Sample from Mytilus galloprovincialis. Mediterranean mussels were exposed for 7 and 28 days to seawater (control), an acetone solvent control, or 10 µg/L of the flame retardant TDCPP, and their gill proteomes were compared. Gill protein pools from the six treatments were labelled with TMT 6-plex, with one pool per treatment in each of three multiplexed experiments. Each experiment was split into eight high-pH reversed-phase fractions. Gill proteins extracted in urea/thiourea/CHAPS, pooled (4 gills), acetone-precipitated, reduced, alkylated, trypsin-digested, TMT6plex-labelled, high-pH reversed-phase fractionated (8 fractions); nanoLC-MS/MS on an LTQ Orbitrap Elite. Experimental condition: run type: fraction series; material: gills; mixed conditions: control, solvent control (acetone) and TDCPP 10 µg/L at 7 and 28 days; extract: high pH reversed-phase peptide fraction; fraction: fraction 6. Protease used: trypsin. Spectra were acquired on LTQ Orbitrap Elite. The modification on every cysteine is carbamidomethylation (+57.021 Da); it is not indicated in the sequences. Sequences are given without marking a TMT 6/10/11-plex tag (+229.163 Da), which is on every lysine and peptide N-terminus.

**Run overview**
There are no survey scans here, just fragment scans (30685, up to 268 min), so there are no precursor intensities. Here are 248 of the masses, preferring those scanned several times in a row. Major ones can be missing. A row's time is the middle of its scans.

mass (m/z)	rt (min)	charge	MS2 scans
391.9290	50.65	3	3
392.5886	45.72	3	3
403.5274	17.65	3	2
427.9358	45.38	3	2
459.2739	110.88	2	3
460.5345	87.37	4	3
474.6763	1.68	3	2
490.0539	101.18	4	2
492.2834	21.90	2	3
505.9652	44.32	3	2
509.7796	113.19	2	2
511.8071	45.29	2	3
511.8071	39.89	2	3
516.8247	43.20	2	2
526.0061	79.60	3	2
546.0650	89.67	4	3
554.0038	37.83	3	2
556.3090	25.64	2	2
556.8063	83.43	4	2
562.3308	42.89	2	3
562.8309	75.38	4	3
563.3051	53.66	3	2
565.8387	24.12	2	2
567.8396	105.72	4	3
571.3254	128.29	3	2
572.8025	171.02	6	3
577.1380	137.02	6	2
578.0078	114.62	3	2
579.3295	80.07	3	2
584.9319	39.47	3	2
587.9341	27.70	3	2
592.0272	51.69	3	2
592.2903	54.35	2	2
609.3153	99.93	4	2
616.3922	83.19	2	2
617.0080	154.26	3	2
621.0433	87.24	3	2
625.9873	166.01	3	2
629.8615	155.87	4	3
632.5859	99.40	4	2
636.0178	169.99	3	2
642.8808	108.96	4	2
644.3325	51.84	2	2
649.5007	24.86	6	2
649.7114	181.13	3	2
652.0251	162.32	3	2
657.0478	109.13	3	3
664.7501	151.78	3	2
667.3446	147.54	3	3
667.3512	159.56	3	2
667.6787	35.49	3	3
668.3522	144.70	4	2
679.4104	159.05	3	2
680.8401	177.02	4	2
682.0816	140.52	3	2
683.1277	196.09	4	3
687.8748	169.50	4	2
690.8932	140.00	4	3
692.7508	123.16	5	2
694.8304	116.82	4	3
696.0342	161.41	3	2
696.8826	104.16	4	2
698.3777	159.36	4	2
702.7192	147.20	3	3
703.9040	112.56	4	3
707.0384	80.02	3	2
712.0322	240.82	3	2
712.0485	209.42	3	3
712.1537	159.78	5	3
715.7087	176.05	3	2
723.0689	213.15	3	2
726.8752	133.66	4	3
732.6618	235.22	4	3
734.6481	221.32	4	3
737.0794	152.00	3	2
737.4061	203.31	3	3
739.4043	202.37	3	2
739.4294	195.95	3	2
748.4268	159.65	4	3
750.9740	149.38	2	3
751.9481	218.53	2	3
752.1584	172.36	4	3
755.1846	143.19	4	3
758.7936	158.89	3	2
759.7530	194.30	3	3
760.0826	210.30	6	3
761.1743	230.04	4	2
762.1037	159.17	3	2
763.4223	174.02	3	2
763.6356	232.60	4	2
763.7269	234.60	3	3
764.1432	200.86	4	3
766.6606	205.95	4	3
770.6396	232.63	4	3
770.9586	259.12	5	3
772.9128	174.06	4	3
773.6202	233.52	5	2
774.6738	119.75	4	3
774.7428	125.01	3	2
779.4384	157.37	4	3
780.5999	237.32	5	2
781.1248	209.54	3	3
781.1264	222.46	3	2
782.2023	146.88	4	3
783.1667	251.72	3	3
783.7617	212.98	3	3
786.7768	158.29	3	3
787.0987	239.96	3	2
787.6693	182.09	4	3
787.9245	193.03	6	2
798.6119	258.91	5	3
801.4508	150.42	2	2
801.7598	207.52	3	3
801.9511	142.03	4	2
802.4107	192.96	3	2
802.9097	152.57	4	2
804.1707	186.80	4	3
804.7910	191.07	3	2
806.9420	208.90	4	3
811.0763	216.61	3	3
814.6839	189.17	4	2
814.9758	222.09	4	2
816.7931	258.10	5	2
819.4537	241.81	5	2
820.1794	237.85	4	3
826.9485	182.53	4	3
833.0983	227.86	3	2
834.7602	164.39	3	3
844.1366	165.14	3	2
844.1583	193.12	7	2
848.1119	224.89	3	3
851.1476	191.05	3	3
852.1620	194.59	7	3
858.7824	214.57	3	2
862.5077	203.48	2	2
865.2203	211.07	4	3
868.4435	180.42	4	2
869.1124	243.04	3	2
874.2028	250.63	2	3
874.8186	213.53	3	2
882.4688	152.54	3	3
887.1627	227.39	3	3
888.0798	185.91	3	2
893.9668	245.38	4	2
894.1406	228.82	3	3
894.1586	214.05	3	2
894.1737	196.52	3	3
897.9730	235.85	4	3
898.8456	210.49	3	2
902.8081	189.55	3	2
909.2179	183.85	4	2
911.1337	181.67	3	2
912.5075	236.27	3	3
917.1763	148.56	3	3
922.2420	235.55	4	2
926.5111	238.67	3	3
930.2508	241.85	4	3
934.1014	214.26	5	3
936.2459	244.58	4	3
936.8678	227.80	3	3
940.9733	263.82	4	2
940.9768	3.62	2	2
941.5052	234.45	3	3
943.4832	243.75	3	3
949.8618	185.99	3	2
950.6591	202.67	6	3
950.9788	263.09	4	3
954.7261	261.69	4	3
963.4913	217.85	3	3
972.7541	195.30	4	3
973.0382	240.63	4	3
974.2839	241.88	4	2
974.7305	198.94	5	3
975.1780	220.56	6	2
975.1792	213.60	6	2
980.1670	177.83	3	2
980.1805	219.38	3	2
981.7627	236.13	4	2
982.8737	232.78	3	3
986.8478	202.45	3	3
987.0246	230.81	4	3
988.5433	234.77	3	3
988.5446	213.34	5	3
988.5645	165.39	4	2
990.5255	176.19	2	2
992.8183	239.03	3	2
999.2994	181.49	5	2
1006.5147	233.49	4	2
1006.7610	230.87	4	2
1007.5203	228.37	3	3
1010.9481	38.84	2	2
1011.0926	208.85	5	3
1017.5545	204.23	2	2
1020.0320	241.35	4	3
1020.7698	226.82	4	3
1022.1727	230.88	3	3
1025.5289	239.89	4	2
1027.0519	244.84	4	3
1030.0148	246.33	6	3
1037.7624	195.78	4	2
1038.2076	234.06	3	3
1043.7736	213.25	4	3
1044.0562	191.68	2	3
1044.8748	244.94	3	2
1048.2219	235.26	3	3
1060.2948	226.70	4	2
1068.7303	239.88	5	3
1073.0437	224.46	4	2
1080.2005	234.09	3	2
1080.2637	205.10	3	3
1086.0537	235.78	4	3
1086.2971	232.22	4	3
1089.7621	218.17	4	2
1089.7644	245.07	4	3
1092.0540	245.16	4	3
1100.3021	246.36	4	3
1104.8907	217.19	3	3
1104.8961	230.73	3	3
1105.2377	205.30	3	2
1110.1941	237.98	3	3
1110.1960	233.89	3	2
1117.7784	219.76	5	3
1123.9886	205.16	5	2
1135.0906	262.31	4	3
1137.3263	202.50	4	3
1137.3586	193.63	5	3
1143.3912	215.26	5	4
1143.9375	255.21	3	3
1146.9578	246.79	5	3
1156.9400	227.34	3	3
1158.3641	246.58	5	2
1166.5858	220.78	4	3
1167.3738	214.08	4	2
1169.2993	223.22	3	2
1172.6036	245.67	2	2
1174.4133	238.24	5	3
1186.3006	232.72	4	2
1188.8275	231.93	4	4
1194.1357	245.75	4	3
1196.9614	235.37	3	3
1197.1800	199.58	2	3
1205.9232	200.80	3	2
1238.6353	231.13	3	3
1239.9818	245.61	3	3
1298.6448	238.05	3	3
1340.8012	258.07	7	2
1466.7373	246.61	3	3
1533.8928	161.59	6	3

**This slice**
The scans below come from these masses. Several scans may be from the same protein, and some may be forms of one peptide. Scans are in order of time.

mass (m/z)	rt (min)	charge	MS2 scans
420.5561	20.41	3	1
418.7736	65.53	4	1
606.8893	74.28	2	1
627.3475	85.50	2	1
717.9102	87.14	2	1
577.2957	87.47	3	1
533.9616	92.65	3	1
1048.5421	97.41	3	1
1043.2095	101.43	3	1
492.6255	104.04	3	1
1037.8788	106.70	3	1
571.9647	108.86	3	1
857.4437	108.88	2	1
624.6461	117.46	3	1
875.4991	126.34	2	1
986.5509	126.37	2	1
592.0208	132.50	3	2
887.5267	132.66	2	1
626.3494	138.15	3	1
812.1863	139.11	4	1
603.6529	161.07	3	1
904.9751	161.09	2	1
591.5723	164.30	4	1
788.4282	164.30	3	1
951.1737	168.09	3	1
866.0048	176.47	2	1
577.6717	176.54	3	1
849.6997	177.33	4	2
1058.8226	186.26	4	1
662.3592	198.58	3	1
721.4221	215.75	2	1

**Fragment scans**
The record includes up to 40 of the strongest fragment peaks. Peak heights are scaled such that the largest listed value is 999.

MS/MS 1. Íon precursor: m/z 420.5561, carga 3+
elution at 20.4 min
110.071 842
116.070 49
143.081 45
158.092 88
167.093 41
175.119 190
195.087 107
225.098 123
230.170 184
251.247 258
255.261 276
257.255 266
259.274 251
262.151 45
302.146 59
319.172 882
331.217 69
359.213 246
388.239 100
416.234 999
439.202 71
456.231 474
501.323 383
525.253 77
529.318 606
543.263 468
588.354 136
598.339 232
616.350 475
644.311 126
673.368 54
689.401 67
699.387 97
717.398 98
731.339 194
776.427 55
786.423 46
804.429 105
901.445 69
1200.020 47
Peak identities: y1 +R (175.119), y2 +S (262.151), y3 +G (319.172), y4 +H (456.231), y5 +S (543.263), y6 +T (644.311), y7 +S (731.339), y9 +GL (901.445), b1 +E (359.213), b2 +G (416.234), b3 +L (529.318), b4 +S (616.350), b5 +T (717.398), b6 +S (804.429), y1-NH3 (158.092), y3-NH3 (302.146), y4-NH3 (439.202), y5-H2O (525.253), b4-H2O (598.339), b5-H2O (699.387), b6-H2O (786.423), a1 (331.217), a2 (388.239), a3 (501.323), a4 (588.354), a5 (689.401), HG-CO internal (167.093), HG internal (195.087), SH internal (225.098), imm(H) (110.071), tag ion (230.170)
Possible identities:
1. EGLSTSHGSR (confidence 0.99)

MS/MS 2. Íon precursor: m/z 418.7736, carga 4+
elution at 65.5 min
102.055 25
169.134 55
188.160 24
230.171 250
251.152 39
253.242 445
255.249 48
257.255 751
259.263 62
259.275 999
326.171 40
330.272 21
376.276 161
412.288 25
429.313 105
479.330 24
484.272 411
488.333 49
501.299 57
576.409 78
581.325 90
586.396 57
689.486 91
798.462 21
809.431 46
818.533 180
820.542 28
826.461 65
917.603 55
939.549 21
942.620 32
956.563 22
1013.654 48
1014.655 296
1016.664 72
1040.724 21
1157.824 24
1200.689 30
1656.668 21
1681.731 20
Peak identities: y1 +K (376.276), y4^2 +ELK (488.333), y6^2 +PV (586.396), b2 +RD (501.299), b2^2 (251.152), b5 +PVE (826.461), b6 +L (939.549), y4-H2O^2 (479.330), b2-NH3 (484.272), b3-NH3 (581.325), b5-NH3 (809.431), a5 (798.462), PVE internal (326.171), imm(E) (102.055), tag ion (230.171)
Possible identities:
1. RDPVELKK (confidence 0.99)

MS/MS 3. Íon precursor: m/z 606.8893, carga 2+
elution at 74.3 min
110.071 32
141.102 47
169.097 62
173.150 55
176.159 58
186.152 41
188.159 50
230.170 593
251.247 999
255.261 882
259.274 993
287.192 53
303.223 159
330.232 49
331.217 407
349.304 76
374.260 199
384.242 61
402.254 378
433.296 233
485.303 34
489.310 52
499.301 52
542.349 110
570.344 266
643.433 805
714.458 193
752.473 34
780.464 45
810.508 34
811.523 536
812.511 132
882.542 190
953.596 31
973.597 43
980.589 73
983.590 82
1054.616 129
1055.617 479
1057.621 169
Peak identities: y2 +KG (433.296), y4 +PL (643.433), y6 +PA (811.523), b1 +T (331.217), b2 +A (402.254), b4 +PA (570.344), b2-H2O (384.242), a1 (303.223), a2 (374.260), a4 (542.349), tag ion (230.170)
Possible identities:
1. TAPAPLKG (confidence 0.99)

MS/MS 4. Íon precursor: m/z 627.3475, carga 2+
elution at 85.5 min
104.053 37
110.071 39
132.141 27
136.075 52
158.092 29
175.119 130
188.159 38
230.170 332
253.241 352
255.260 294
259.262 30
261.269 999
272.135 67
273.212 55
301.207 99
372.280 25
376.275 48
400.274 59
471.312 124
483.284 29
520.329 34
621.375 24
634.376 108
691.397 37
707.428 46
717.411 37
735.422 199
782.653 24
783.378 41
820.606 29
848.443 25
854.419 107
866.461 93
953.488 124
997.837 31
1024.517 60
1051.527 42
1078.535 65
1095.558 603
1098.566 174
Peak identities: y1 +R (175.119), y6 (783.378), y7 +A (854.419), y8 +V (953.488), b1 +A (301.207), b2 +V (400.274), b3 +A (471.312), b4 +Y (634.376), b5 +T (735.422), b6 +M (866.461), y1-NH3 (158.092), y2-NH3 (272.135), b5-H2O (717.411), a1 (273.212), a2 (372.280), a5 (707.428), imm(M) (104.053), imm(Y) (136.075), tag ion (230.170)
Possible identities:
1. AVAYTMVNR (confidence 0.99)

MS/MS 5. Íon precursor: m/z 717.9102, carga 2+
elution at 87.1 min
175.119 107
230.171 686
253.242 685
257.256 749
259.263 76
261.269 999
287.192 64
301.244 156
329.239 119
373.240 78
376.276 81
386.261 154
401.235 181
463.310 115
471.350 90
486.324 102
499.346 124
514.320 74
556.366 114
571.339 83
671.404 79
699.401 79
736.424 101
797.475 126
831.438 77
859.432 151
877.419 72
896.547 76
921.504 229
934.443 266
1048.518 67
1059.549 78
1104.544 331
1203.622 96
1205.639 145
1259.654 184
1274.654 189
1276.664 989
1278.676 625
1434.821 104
Peak identities: y1 +K (376.276), y2 +S (463.310), y4 +CL (736.424), y6 +GQ (921.504), b1 +G (287.192), b2 +N (401.235), b3 +I (514.320), b4 +G (571.339), b5 +Q (699.401), b6 +C (859.432), b8 +LS (1059.549), a2 (373.240), a3 (486.324), a5 (671.404), a6 (831.438), precursor (1434.821), tag ion (230.171)
Possible identities:
1. GNIGQCLSK (confidence 0.99)
Probably co-isolated: VGIGPGSVCTTR [z=2] - y1 (175.119), b2 (386.261), b3 (499.346), b4 (556.366), b7 (797.475), y8 (877.419), b8 (896.547), y9 (934.443), y11 (1104.544)

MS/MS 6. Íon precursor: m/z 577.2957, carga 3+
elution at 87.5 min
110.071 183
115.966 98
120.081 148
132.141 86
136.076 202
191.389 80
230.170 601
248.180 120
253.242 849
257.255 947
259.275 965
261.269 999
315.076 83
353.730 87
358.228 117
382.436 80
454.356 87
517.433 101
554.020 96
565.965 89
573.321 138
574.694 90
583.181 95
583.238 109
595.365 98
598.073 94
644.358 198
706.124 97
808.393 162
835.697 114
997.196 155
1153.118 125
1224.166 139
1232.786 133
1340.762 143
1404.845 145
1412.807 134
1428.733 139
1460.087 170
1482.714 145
Peak identities: b2 +AG (358.228), b5 +AGS (573.321), b6 +A (644.358), y8-CH4SO (808.393), imm(Y) (136.076), tag ion (230.170)
Possible identities:
1. AGAGSATLSM[Oxidation]AYAASR (confidence 0.60)

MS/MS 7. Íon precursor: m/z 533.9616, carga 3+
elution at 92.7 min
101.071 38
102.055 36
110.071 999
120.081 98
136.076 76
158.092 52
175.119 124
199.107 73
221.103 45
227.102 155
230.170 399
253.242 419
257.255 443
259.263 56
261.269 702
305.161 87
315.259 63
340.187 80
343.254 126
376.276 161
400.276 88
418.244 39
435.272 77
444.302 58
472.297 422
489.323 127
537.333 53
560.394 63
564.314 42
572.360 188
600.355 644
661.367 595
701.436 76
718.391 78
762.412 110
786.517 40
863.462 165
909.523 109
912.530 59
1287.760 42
Peak identities: y1 +R (175.119), y3 +IF (435.272), y4 +E (564.314), y5 +P (661.367), y6 +T (762.412), y7 +T (863.462), b1 +L (343.254), b2 +E (472.297), b3 +Q (600.355), y1-NH3 (158.092), y2-NH3 (305.161), y3-NH3 (418.244), a1 (315.259), a2 (444.302), a3 (572.360), TP internal (199.107), PE internal (227.102), PEI internal (340.187), imm(Q) (101.071), imm(E) (102.055), imm(H) (110.071), imm(F) (120.081), tag ion (230.170)
Possible identities:
1. LEQHTTPEIFR (confidence 0.99)

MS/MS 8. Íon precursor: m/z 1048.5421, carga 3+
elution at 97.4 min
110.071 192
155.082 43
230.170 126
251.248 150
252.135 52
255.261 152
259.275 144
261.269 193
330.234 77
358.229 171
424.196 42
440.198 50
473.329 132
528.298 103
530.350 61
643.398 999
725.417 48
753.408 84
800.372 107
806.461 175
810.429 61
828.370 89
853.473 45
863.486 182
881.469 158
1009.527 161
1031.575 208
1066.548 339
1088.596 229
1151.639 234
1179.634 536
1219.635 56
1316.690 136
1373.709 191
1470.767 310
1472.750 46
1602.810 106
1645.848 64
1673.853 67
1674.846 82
Peak identities: y2 +PK (473.329), y3 +G (530.350), y4 +P[Oxidation] (643.398), y5 +Y (806.461), y6 +G (863.486), y8 +PA (1031.575), y9 +G (1088.596), y10 +M (1219.635), y13 +PGP (1470.767), b2 +GA (358.229), b4 +P[Oxidation]G (528.298), b6 +PQ (753.408), b7 +G (810.429), b8 +A (881.469), b9 +Q (1009.527), b10 +G (1066.548), b11 +L (1179.634), b12 +H (1316.690), b13 +G (1373.709), b16 +ATG (1602.810), b17 +A (1673.853), a2 (330.234), a6 (725.417), a8 (853.473), a11 (1151.639), GP internal (155.082), PGP internal (252.135), PGPMG internal (440.198), imm(H) (110.071), tag ion (230.170), b17 M+1 (1674.846)
Possible identities:
1. GAP[Oxidation]GPQGAQGLHGATGAPGPMGPAGYP[Oxidation]GPK (confidence 0.75)

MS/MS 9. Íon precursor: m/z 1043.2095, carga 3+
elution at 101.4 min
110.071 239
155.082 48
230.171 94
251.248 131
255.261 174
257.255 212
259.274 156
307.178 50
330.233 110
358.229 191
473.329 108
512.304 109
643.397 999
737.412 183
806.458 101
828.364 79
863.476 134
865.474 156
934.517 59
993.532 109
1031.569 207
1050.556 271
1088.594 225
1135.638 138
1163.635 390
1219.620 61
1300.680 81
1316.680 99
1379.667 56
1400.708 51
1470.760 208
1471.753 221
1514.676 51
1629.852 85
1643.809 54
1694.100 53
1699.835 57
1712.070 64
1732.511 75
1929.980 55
Peak identities: y2 +PK (473.329), y4 +P[Oxidation]G (643.397), y5 +Y (806.458), y6 +G (863.476), y7 +A (934.517), y8 +P (1031.569), y9 +G (1088.594), y10 +M (1219.620), y11 +P (1316.680), y13 +PG (1470.760), b2 +GA (358.229), b4 +PG (512.304), b6 +PQ (737.412), b8 +GA (865.474), b9 +Q (993.532), b10 +G (1050.556), b11 +L (1163.635), b12 +H (1300.680), a2 (330.233), a11 (1135.638), PG internal (155.082), imm(H) (110.071), tag ion (230.171), y13 M+1 (1471.753)
Possible identities:
1. GAPGPQGAQGLHGATGAPGPMGPAGYP[Oxidation]GPK (confidence 0.99)

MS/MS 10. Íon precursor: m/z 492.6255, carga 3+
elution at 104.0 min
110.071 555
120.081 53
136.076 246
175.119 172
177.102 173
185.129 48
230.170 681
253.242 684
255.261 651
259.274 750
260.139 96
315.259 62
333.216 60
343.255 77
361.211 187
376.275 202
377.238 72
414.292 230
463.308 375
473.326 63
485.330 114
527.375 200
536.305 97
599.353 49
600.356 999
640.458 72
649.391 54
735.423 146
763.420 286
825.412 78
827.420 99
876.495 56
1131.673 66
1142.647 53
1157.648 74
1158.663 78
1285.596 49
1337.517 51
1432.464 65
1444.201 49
Peak identities: y1 +K (376.275), y2 +S (463.308), b2 +AL (414.292), b3 +A (485.330), b4 +D (600.356), b5 +Y (763.420), y8-H2O (1157.648), a5 (735.423), imm(H) (110.071), imm(Y) (136.076), tag ion (230.170)
Possible identities:
1. ALADYIHSK (confidence 0.98)

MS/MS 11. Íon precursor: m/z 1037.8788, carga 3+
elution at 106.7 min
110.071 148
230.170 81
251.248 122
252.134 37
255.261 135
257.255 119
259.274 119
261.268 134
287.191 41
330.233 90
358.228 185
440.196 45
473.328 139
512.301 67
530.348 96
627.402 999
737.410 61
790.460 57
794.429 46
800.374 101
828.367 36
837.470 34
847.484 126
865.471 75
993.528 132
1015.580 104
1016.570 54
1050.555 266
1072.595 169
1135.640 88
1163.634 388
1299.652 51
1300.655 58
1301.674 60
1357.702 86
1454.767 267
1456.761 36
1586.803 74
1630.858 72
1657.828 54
Against scan 9, the neutral mass is about 15.99 Da lighter. The peaks in common include that scan's b2, b4, b6, b8, b9, b10, b11 and y2. Shifted by that mass: scan 9's y4 to 627.402, y5 to 790.460, y6 to 847.484, y8 to 1015.580, y9 to 1072.595.
Peak identities: y2 +PK (473.328), y3 +G (530.348), y4 +P (627.402), y5 +Y (790.460), y6 +G (847.484), y8 +PA (1015.580), y9 +G (1072.595), y13 (1454.767), y26^2 (1300.655), b1 +G (287.191), b2 +A (358.228), b4 +PG (512.301), b6 +PQ (737.410), b7 +G (794.429), b8 +A (865.471), b9 +Q (993.528), b10 +G (1050.555), b11 +L (1163.634), b13 +HG (1357.702), b16 +ATG (1586.803), a2 (330.233), a8 (837.470), a11 (1135.640), PGP internal (252.134), PGPMG internal (440.196), imm(H) (110.071), tag ion (230.170)
Possible identities:
1. GAPGPQGAQGLHGATGAPGPMGPAGYPGPK (confidence 0.99)

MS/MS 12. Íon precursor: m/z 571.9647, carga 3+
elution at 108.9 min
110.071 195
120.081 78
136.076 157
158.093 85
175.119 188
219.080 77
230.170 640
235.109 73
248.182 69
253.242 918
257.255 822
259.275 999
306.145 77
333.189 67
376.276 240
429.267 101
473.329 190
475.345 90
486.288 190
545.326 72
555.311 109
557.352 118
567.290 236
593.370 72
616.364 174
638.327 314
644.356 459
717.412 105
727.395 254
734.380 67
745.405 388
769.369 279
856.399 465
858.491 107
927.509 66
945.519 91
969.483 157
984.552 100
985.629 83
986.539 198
Peak identities: y1 +R (175.119), y3 +AS (333.189), y5 +YA (567.290), y6 +A (638.327), y7 +M (769.369), y8 +S (856.399), y9 +L (969.483), b3 +AGA (429.267), b4 +G (486.288), b6 +SA (644.356), b7 +T (745.405), b8 +L (858.491), b9 +S (945.519), y1-NH3 (158.093), b5-H2O (555.311), b7-H2O (727.395), b9-H2O (927.509), a6 (616.364), a7 (717.412), SM internal (219.080), AY internal (235.109), AYA internal (306.145), imm(Y) (136.076), tag ion (230.170)
Possible identities:
1. AGAGSATLSMAYAASR (confidence 0.99)

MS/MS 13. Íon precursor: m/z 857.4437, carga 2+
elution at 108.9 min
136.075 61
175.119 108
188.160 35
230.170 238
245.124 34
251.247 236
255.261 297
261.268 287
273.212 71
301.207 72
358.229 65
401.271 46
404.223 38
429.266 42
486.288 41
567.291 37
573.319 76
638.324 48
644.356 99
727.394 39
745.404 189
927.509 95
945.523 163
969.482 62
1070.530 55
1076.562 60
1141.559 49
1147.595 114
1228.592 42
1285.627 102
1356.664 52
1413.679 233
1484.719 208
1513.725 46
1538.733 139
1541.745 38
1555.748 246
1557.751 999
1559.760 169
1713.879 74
Same neutral mass as scan 12, at another charge and at about the same time. Recurring here: that scan's b4, b6, b7, b9, y1, y5, y6 and y9.
Peak identities: y1 +R (175.119), y4 +AAS (404.223), y5 +Y (567.291), y6 +A (638.324), y9 +LSM (969.482), y10 +T (1070.530), y11 +A (1141.559), y12 +S (1228.592), y13 +G (1285.627), y14 +A (1356.664), y15 +G (1413.679), b1 +A (301.207), b2 +G (358.229), b3 +A (429.266), b4 +G (486.288), b5 +S (573.319), b6 +A (644.356), b7 +T (745.404), b9 +LS (945.523), b10 +M (1076.562), b11 +A (1147.595), y2-NH3 (245.124), b7-H2O (727.394), b9-H2O (927.509), a1 (273.212), a3 (401.271), precursor (1713.879), imm(Y) (136.075), tag ion (230.170)
Possible identities:
1. AGAGSATLSMAYAASR (confidence 0.99)

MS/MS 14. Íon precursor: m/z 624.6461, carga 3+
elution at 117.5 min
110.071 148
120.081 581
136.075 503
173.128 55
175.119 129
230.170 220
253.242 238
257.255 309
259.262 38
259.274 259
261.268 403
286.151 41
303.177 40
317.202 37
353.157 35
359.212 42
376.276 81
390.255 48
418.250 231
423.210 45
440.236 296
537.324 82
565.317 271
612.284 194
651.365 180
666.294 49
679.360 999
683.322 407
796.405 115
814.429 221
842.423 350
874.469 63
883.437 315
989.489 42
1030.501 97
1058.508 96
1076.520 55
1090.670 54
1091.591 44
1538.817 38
Peak identities: y1 +R (175.119), y2 +Q (303.177), y3 +H (440.236), y5 +GD (612.284), y6 +A (683.322), y7 +I (796.405), y8 +S (883.437), y9 +F (1030.501), b1 +S (317.202), b2 +T (418.250), b3 +F (565.317), b4 +N (679.360), b5 +Y (842.423), b6 +F (989.489), b7 +S (1076.520), y2-NH3 (286.151), y3-NH3 (423.210), y6-NH3 (666.294), b7-H2O (1058.508), a2 (390.255), a3 (537.324), a4 (651.365), a5 (814.429), imm(H) (110.071), imm(F) (120.081), imm(Y) (136.075), tag ion (230.170)
Possible identities:
1. STFNYFSIAGDHQR (confidence 0.99)

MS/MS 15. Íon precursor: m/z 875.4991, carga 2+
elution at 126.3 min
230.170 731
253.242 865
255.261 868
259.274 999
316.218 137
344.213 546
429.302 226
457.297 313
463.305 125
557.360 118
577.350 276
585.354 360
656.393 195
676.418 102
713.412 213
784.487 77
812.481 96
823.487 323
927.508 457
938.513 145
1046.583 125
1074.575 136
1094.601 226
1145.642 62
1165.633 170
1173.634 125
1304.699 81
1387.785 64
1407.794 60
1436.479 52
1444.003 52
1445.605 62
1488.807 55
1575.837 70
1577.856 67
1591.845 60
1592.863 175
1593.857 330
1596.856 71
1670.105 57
Peak identities: y2 +KS (463.305), y3 +N (577.350), y4 +V (676.418), y5 +F (823.487), y6 +D (938.513), y8 +GV (1094.601), y9 +A (1165.633), b1 +N (344.213), b2 +I (457.297), b3 +Q (585.354), b4 +A (656.393), b5 +G (713.412), b6 +V (812.481), b7 +D (927.508), b8 +F (1074.575), b9 +V (1173.634), a1 (316.218), a2 (429.302), a3 (557.360), a6 (784.487), a8 (1046.583), a9 (1145.642), tag ion (230.170)
Possible identities:
1. NIQAGVDFVNKS (confidence 0.99)

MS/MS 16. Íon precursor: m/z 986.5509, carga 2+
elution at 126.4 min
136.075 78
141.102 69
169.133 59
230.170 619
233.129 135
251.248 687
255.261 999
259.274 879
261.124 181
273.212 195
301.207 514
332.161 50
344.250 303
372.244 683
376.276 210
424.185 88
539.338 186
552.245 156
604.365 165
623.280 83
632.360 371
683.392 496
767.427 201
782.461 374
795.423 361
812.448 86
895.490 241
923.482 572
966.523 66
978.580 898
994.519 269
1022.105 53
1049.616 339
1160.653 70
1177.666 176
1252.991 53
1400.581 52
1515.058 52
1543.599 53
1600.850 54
Peak identities: y1 +K (376.276), y2 +Y (539.338), y4 +GS (683.392), y5 +V (782.461), y7 +PV (978.580), y8 +A (1049.616), y12 (1600.850), b1 +A (301.207), b2 +A (372.244), b4 +PY (632.360), b5 +Y (795.423), b6 +Q (923.482), b7 +A (994.519), y9-NH3 (1160.653), a1 (273.212), a2 (344.250), a4 (604.365), a5 (767.427), a6 (895.490), a7 (966.523), PY-CO internal (233.129), PY internal (261.124), APY internal (332.161), PYY internal (424.185), PYYQ internal (552.245), PYYQA internal (623.280), imm(Y) (136.075), tag ion (230.170)
Possible identities:
1. AAPYYQAPVVGSYK (confidence 0.99)

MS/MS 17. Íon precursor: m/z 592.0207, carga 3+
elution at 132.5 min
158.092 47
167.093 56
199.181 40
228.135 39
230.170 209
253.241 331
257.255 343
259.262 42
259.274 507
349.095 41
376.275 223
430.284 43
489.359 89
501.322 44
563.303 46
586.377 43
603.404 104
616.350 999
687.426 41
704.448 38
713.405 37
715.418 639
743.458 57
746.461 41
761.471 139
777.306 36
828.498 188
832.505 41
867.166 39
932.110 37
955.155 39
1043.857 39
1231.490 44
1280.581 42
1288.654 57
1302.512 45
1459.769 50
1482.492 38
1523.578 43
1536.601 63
Peak identities: y1 +K (376.275), y2 +L (489.359), y3 +N (603.404), y4 +T (704.448), y5 +G (761.471), y6 +A (832.505), b2 +VT (430.284), b3 +A (501.322), b4 +D (616.350), b5 +V (715.418), b6 +I (828.498), y3-NH3 (586.377), y4-NH3 (687.426), y5-H2O (743.458), IN internal (228.135), tag ion (230.170)
Possible identities:
1. VTADVINAGTNLK (confidence 0.99)

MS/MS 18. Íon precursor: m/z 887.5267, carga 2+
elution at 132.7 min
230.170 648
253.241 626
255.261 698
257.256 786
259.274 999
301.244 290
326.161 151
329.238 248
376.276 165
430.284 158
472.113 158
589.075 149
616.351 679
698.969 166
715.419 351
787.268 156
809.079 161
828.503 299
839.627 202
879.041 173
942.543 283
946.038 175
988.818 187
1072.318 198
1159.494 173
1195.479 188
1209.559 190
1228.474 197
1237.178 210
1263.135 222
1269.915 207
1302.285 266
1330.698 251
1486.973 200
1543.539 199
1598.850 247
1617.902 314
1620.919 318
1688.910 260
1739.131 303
The same neutral mass as scan 17, in a different charge state and at about the same time. Recurring here: scan 17's b2, b4, b5, b6 and y1.
Peak identities: y1 +K (376.276), b1 +V (329.238), b2 +T (430.284), b4 +AD (616.351), b5 +V (715.419), b6 +I (828.503), b7 +N (942.543), a1 (301.244), tag ion (230.170)
Possible identities:
1. VTADVINAGTNLK (confidence 0.99)

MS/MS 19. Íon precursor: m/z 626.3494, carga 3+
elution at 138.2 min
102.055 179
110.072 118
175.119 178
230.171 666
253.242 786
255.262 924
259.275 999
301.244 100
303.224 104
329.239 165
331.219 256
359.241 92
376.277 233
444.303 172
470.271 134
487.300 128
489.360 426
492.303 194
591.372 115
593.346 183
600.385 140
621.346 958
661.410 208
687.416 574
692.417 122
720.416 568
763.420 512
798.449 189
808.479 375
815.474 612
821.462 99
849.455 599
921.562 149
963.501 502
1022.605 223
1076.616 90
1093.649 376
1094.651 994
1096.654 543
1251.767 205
Peak identities: y1 +R (175.119), y3 +AI (359.241), y4 +Q (487.300), y5 +L (600.385), y6 +S (687.416), y7 +Q (815.474), b1 +V (329.239), b2 +Y (492.303), b3 +E (621.346), b4 +V (720.416), b5 +E (849.455), b6 +N (963.501), y4-NH3 (470.271), y7-NH3 (798.449), a1 (301.244), a3 (593.346), a4 (692.417), a5 (821.462), imm(E) (102.055), tag ion (230.171)
Possible identities:
1. VYEVENVQSLQAIR (confidence 0.99)

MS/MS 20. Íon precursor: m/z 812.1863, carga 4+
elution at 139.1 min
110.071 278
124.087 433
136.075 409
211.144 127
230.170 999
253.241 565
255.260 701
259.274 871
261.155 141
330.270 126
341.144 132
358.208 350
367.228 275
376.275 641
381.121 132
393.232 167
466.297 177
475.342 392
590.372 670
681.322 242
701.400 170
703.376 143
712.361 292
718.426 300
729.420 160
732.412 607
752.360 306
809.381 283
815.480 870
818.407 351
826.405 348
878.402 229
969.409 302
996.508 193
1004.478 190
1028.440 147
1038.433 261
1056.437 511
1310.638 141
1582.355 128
Peak identities: y1 +K (376.275), y2 +V (475.342), y3 +D (590.372), y4 +Q (718.426), y5 +P (815.480), b1 +H (367.228), b2 +V (466.297), b4 +MD (712.361), b5 +N (826.405), b7 +IG (996.508), b9 +QW (1310.638), y4-NH3 (701.400), b5-NH3 (809.381), PQD internal (341.144), GQWK internal (729.420), imm(H) (110.071), imm(Y) (136.075), tag ion (230.170)
Possible identities:
1. HVMDNIGQWKPLYDSSTPQDVK (confidence 0.99)

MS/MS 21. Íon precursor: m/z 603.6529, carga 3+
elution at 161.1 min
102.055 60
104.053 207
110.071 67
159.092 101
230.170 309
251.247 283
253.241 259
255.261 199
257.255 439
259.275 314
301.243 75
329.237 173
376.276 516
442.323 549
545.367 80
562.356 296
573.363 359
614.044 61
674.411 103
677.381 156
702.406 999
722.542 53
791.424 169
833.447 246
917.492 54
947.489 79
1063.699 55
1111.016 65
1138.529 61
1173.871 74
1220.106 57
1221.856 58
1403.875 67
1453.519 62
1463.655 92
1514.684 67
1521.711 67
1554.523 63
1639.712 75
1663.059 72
Peak identities: y1 +K (376.276), y2 +W (562.356), y3 +D (677.381), y4 +N (791.424), b1 +V (329.237), b2 +L (442.323), b3 +M (573.363), b4 +E (702.406), b5 +M (833.447), b6 +N (947.489), a1 (301.243), a3 (545.367), a4 (674.411), imm(E) (102.055), imm(M) (104.053), imm(W) (159.092), tag ion (230.170)
Possible identities:
1. VLMEMNANDWK (confidence 0.99)

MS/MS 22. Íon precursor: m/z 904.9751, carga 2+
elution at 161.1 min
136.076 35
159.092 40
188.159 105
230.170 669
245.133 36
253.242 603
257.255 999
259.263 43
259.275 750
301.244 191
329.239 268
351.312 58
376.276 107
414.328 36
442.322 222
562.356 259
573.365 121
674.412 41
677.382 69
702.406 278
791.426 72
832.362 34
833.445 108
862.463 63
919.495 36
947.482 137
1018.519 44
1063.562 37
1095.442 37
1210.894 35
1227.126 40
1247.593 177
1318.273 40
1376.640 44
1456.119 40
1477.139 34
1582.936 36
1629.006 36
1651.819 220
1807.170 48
Same neutral mass as scan 21, in a different charge state and at about the same time. The peaks in common include scan 21's b3, b4, b5, b6, y1, y2, y3 and y4.
Peak identities: y1 +K (376.276), y2 +W (562.356), y3 +D (677.382), y4 +N (791.426), y5 +A (862.463), b1 +V (329.239), b2 +L (442.322), b3 +M (573.365), b4 +E (702.406), b5 +M (833.445), b6 +N (947.482), b7 +A (1018.519), b9 +ND (1247.593), a1 (301.244), a2 (414.328), a4 (674.412), a6 (919.495), imm(W) (159.092), tag ion (230.170)
Possible identities:
1. VLMEMNANDWK (confidence 0.99)

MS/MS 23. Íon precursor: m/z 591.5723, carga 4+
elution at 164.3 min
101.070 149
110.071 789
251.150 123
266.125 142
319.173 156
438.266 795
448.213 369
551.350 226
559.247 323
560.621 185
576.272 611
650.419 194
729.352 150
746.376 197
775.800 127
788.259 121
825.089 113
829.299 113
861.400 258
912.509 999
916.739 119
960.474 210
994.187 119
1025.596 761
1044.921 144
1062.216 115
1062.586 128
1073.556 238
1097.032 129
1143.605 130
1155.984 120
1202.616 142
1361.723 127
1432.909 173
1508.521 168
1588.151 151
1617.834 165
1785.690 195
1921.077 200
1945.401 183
Peak identities: y3 +SGR (319.173), y4 +E (448.213), y5 +Q (576.272), y7 +GI (746.376), y8 +D (861.400), y9 +V (960.474), y10 +I (1073.556), b2 +AH (438.266), b3 +L (551.350), b4 +V (650.419), b6 +FD (912.509), b7 +I (1025.596), y5-NH3 (559.247), y7-NH3 (729.352), HL internal (251.150), HQ internal (266.125), imm(Q) (101.070), imm(H) (110.071)
Possible identities:
1. AHLVFDIHQIVDGIQESGR (confidence 0.99)

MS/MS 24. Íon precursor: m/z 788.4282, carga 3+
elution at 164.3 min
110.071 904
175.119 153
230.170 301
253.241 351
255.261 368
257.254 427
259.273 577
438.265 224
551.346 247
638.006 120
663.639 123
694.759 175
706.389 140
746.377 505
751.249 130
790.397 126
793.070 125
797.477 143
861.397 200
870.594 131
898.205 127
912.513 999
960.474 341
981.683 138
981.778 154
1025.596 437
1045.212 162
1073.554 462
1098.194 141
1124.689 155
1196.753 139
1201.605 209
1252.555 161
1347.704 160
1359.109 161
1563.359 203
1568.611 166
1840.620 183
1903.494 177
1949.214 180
Same neutral mass as scan 23, in a different charge state and at about the same time. Recurring here: that scan's b2, b3, b6, b7, y7, y8, y9 and y10.
Peak identities: y1 +R (175.119), y7 (746.377), y8 +D (861.397), y9 +V (960.474), y10 +I (1073.554), y11 +Q (1201.605), b2 +AH (438.265), b3 +L (551.346), b5 +VF (797.477), b6 +D (912.513), b7 +I (1025.596), imm(H) (110.071), tag ion (230.170)
Possible identities:
1. AHLVFDIHQIVDGIQESGR (confidence 0.99)

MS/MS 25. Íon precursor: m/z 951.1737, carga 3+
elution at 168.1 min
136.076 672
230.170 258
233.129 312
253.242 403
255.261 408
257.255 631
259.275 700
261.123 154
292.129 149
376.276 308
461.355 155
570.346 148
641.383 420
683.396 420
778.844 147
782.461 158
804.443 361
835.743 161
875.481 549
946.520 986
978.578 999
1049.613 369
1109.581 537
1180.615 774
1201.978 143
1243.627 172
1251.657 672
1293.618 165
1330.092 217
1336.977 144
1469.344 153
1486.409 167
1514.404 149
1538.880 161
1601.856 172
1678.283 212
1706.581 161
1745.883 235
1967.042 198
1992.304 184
Against scan 16, the neutral mass is about 879.41 Da heavier. The peaks in common include that scan's y1, y4, y5, y7 and y8. Shifted by that mass: scan 16's b1 to 1180.615 (b10 here), b2 to 1251.657 (b11 here).
Peak identities: y1 +K (376.276), y4 +GSY (683.396), y5 +V (782.461), y7 +PV (978.578), y8 +A (1049.613), b4 (570.346), b5 +A (641.383), b6 +Y (804.443), b7 +A (875.481), b8 +A (946.520), b9 +Y (1109.581), b10 +A (1180.615), b11 +A (1251.657), PY-CO internal (233.129), PY internal (261.123), YQ internal (292.129), imm(Y) (136.076), tag ion (230.170)
Possible identities:
1. GPSVAYAAYAAPYYQAPVVGSYK (confidence 0.99)

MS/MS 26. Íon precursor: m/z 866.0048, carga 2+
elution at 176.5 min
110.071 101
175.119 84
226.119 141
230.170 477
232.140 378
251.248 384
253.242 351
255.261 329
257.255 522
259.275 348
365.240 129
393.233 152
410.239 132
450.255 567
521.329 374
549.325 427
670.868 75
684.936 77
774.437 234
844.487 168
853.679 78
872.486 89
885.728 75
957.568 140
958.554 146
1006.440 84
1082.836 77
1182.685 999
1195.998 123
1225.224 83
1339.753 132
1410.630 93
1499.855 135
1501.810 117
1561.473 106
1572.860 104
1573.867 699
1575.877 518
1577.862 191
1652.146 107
Peak identities: y1 +R (175.119), y2 +G (232.140), y8 (844.487), y9 +I (957.568), y11 +PQ (1182.685), b1 +Y (393.233), b2 +G (450.255), b3 +V (549.325), b5 +PQ (774.437), b7 +IA (958.554), b12 (1499.855), a1 (365.240), a3 (521.329), PQ internal (226.119), PQIA internal (410.239), tag ion (230.170)
Possible identities:
1. YGVPQIAVIITDGR (confidence 0.99)

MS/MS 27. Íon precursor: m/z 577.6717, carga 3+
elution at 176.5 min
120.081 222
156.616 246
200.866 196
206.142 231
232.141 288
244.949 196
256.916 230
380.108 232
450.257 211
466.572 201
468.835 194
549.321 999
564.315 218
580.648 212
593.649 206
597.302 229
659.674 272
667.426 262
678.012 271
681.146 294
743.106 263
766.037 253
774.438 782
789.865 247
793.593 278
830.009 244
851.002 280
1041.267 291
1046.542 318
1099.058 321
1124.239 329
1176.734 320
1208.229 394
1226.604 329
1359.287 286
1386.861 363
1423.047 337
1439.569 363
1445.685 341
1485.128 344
Same neutral mass as scan 26, at another charge and at about the same time. Recurring here: scan 26's b2, b3, b5 and y2.
Peak identities: y2 +GR (232.141), b2 +YG (450.257), b3 +V (549.321), b5 +PQ (774.438)
Possible identities:
1. YGVPQIAVIITDGR (confidence 0.90)

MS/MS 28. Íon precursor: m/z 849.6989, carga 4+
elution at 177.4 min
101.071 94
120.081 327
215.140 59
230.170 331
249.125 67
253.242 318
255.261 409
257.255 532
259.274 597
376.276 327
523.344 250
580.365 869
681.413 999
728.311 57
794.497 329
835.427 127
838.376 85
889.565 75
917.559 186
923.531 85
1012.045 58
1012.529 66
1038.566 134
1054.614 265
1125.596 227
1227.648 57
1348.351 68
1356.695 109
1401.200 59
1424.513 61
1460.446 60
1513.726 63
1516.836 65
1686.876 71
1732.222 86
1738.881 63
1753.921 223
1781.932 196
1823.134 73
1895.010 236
Peak identities: y1 +K (376.276), y2 +F (523.344), y3 +G (580.365), y4 +T (681.413), y5 +L (794.497), y6 +E (923.531), y7 +D (1038.566), y8 +S (1125.596), b4 (917.559), b5 +H (1054.614), b12 (1781.932), b13 +L (1895.010), b14^2 +Q (1012.045), y10-NH3 (1356.695), a4 (889.565), a12 (1753.921), TL internal (215.140), FT internal (249.125), imm(Q) (101.071), imm(F) (120.081), tag ion (230.170)
Possible identities:
1. GSWKHPEGDDTLLQFTSDELTGFK (confidence 0.99)

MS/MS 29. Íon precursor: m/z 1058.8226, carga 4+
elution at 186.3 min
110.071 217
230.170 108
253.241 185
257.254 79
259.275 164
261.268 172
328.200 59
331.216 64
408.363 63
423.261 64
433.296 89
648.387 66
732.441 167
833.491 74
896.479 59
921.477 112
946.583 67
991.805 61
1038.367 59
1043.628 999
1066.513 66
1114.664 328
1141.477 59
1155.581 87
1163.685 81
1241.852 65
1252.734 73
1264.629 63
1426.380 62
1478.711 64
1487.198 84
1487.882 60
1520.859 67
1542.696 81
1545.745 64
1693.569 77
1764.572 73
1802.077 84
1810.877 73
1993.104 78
Peak identities: y2 +GK (433.296), y5 +GLE (732.441), y6 +T (833.491), y7 +I (946.583), y8 +P (1043.628), y9 +A (1114.664), y16^2 (896.479), b1 +T (331.216), b4 +VFA (648.387), b7 +TGN[Deamidated] (921.477), imm(H) (110.071), tag ion (230.170)
Possible identities:
1. TVFATGN[Deamidated]GERPGIANVVVVLTDGNTNPGHAPITGLEGK (confidence 0.90)

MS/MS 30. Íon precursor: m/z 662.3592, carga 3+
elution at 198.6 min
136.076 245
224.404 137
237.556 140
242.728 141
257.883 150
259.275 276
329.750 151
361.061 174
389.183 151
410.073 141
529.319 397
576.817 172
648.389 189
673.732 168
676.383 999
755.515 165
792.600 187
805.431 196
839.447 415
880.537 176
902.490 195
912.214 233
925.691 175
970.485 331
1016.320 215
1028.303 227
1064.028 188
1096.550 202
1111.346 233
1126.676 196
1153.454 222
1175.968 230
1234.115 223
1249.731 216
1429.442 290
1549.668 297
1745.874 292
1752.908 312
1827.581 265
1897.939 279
Peak identities: y4 (805.431), y5 +P (902.490), b3 +GIE (529.319), b4 +F (676.383), b5 +Y (839.447), b6 +M (970.485), a4 (648.389), imm(Y) (136.076)
Possible identities:
1. GIEFYMIPDWQK (confidence 0.99)

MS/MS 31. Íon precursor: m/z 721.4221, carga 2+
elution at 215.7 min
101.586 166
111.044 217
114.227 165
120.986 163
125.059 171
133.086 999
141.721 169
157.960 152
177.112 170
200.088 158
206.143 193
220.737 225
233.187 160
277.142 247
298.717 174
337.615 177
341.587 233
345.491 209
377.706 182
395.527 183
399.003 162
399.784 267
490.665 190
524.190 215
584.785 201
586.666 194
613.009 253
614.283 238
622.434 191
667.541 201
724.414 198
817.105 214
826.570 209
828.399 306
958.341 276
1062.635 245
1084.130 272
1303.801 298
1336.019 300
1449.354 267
Peak identities: no assignments
Possible identities: no reliable match

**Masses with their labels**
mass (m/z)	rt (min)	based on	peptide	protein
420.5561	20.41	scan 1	EGLSTSHGSR	VWFA domain-containing protein (A0A8B6ELM7)
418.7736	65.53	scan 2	RDPVELKK	VWFA domain-containing protein (A0A8B6ELM7)
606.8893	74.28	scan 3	TAPAPLKG	Uncharacterized protein (A0A8B6EZW5)
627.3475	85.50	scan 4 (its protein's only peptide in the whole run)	AVAYTMVNR	Cell wall hydrolase SleB domain-containing protein (A0A8B6GPE0) (rests on one peptide)
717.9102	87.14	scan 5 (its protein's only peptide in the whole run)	GNIGQCLSK	Leucine-rich PPR motif-containing protein, mitochondrial (A0A8B6CJW3) (rests on one peptide)
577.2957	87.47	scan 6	AGAGSATLSM[Oxidation]AYAASR (uncertain)	Malate dehydrogenase (A0A8B6C2Y2), if the peptide is right
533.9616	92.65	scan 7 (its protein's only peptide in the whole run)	LEQHTTPEIFR	RNA helicase (A0A8B6BKC1) (rests on one peptide)
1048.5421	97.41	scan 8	GAP[Oxidation]GPQGAQGLHGATGAPGPMGPAGYP[Oxidation]GPK (uncertain)	Uncharacterized protein (A0A8B6EZW5), if the peptide is right
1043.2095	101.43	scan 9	GAPGPQGAQGLHGATGAPGPMGPAGYP[Oxidation]GPK	Uncharacterized protein (A0A8B6EZW5)
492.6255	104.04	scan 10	ALADYIHSK	Alpha-galactosidase (A0A8B6FIB0)
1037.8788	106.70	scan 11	GAPGPQGAQGLHGATGAPGPMGPAGYPGPK	Uncharacterized protein (A0A8B6EZW5)
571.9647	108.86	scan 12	AGAGSATLSMAYAASR	Malate dehydrogenase (A0A8B6C2Y2)
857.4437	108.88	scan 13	AGAGSATLSMAYAASR	Malate dehydrogenase (A0A8B6C2Y2)
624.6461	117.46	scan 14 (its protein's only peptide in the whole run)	STFNYFSIAGDHQR	Uncharacterized protein (A0A8B6FSK2) (rests on one peptide)
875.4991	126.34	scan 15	NIQAGVDFVNKS	Malate dehydrogenase (A0A8B6C2Y2)
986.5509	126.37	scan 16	AAPYYQAPVVGSYK	Uncharacterized protein (A0A8B6EZW5)
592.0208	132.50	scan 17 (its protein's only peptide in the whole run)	VTADVINAGTNLK	D-3-phosphoglycerate dehydrogenase (A0A8B6CAF7) (rests on one peptide)
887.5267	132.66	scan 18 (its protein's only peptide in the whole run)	VTADVINAGTNLK	D-3-phosphoglycerate dehydrogenase (A0A8B6CAF7) (rests on one peptide)
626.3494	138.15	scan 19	VYEVENVQSLQAIR	VWFA domain-containing protein (A0A8B6ELM7)
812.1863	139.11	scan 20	HVMDNIGQWKPLYDSSTPQDVK	Dynein axonemal heavy chain 7 (A0A8B6GAC6)
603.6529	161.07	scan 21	VLMEMNANDWK	VWFA domain-containing protein (A0A8B6ELM7)
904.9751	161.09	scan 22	VLMEMNANDWK	VWFA domain-containing protein (A0A8B6ELM7)
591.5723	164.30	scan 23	AHLVFDIHQIVDGIQESGR	Adenylosuccinate synthase (A0A8B6BXW2)
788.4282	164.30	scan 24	AHLVFDIHQIVDGIQESGR	Adenylosuccinate synthase (A0A8B6BXW2)
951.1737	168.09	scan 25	GPSVAYAAYAAPYYQAPVVGSYK	Uncharacterized protein (A0A8B6EZW5)
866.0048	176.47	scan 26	YGVPQIAVIITDGR	VWFA domain-containing protein (A0A8B6ELM7)
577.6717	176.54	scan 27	YGVPQIAVIITDGR	VWFA domain-containing protein (A0A8B6ELM7)
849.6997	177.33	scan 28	GSWKHPEGDDTLLQFTSDELTGFK	Alpha-galactosidase (A0A8B6FIB0)
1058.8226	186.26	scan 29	TVFATGN[Deamidated]GERPGIANVVVVLTDGNTNPGHAPITGLEGK	VWFA domain-containing protein (A0A8B6ELM7)
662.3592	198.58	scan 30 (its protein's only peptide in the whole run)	GIEFYMIPDWQK	Transporter (A0A8B6HP71) (rests on one peptide)
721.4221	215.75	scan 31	no label	-

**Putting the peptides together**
- Scans 1, 2, 19, 21, 22, 26, 27 and 29: 6 peptides of VWFA domain-containing protein (MGAL_10B003084, A0A8B6ELM7). These scans cover residues 99-136, 297-307, 323-346, 376-383 and 391-404 of its 599 residues.
- Scans 3, 9, 11, 16 and 25: 4 peptides of Uncharacterized protein (MGAL_10B003274, A0A8B6EZW5). These scans cover residues 216-245 and 258-288 of its 288 residues. Scan 8 may belong here too.
- Scans 10 and 28: 2 peptides of Alpha-galactosidase (MGAL_10B030164, A0A8B6FIB0). These scans cover residues 32-55 and 273-281 of its 595 residues.
- Scans 12, 13 and 15: 2 peptides of Malate dehydrogenase (MGAL_10B042068, A0A8B6C2Y2). These scans cover residues 246-261 and 330-341 of its 341 residues. Scan 6 may belong here too.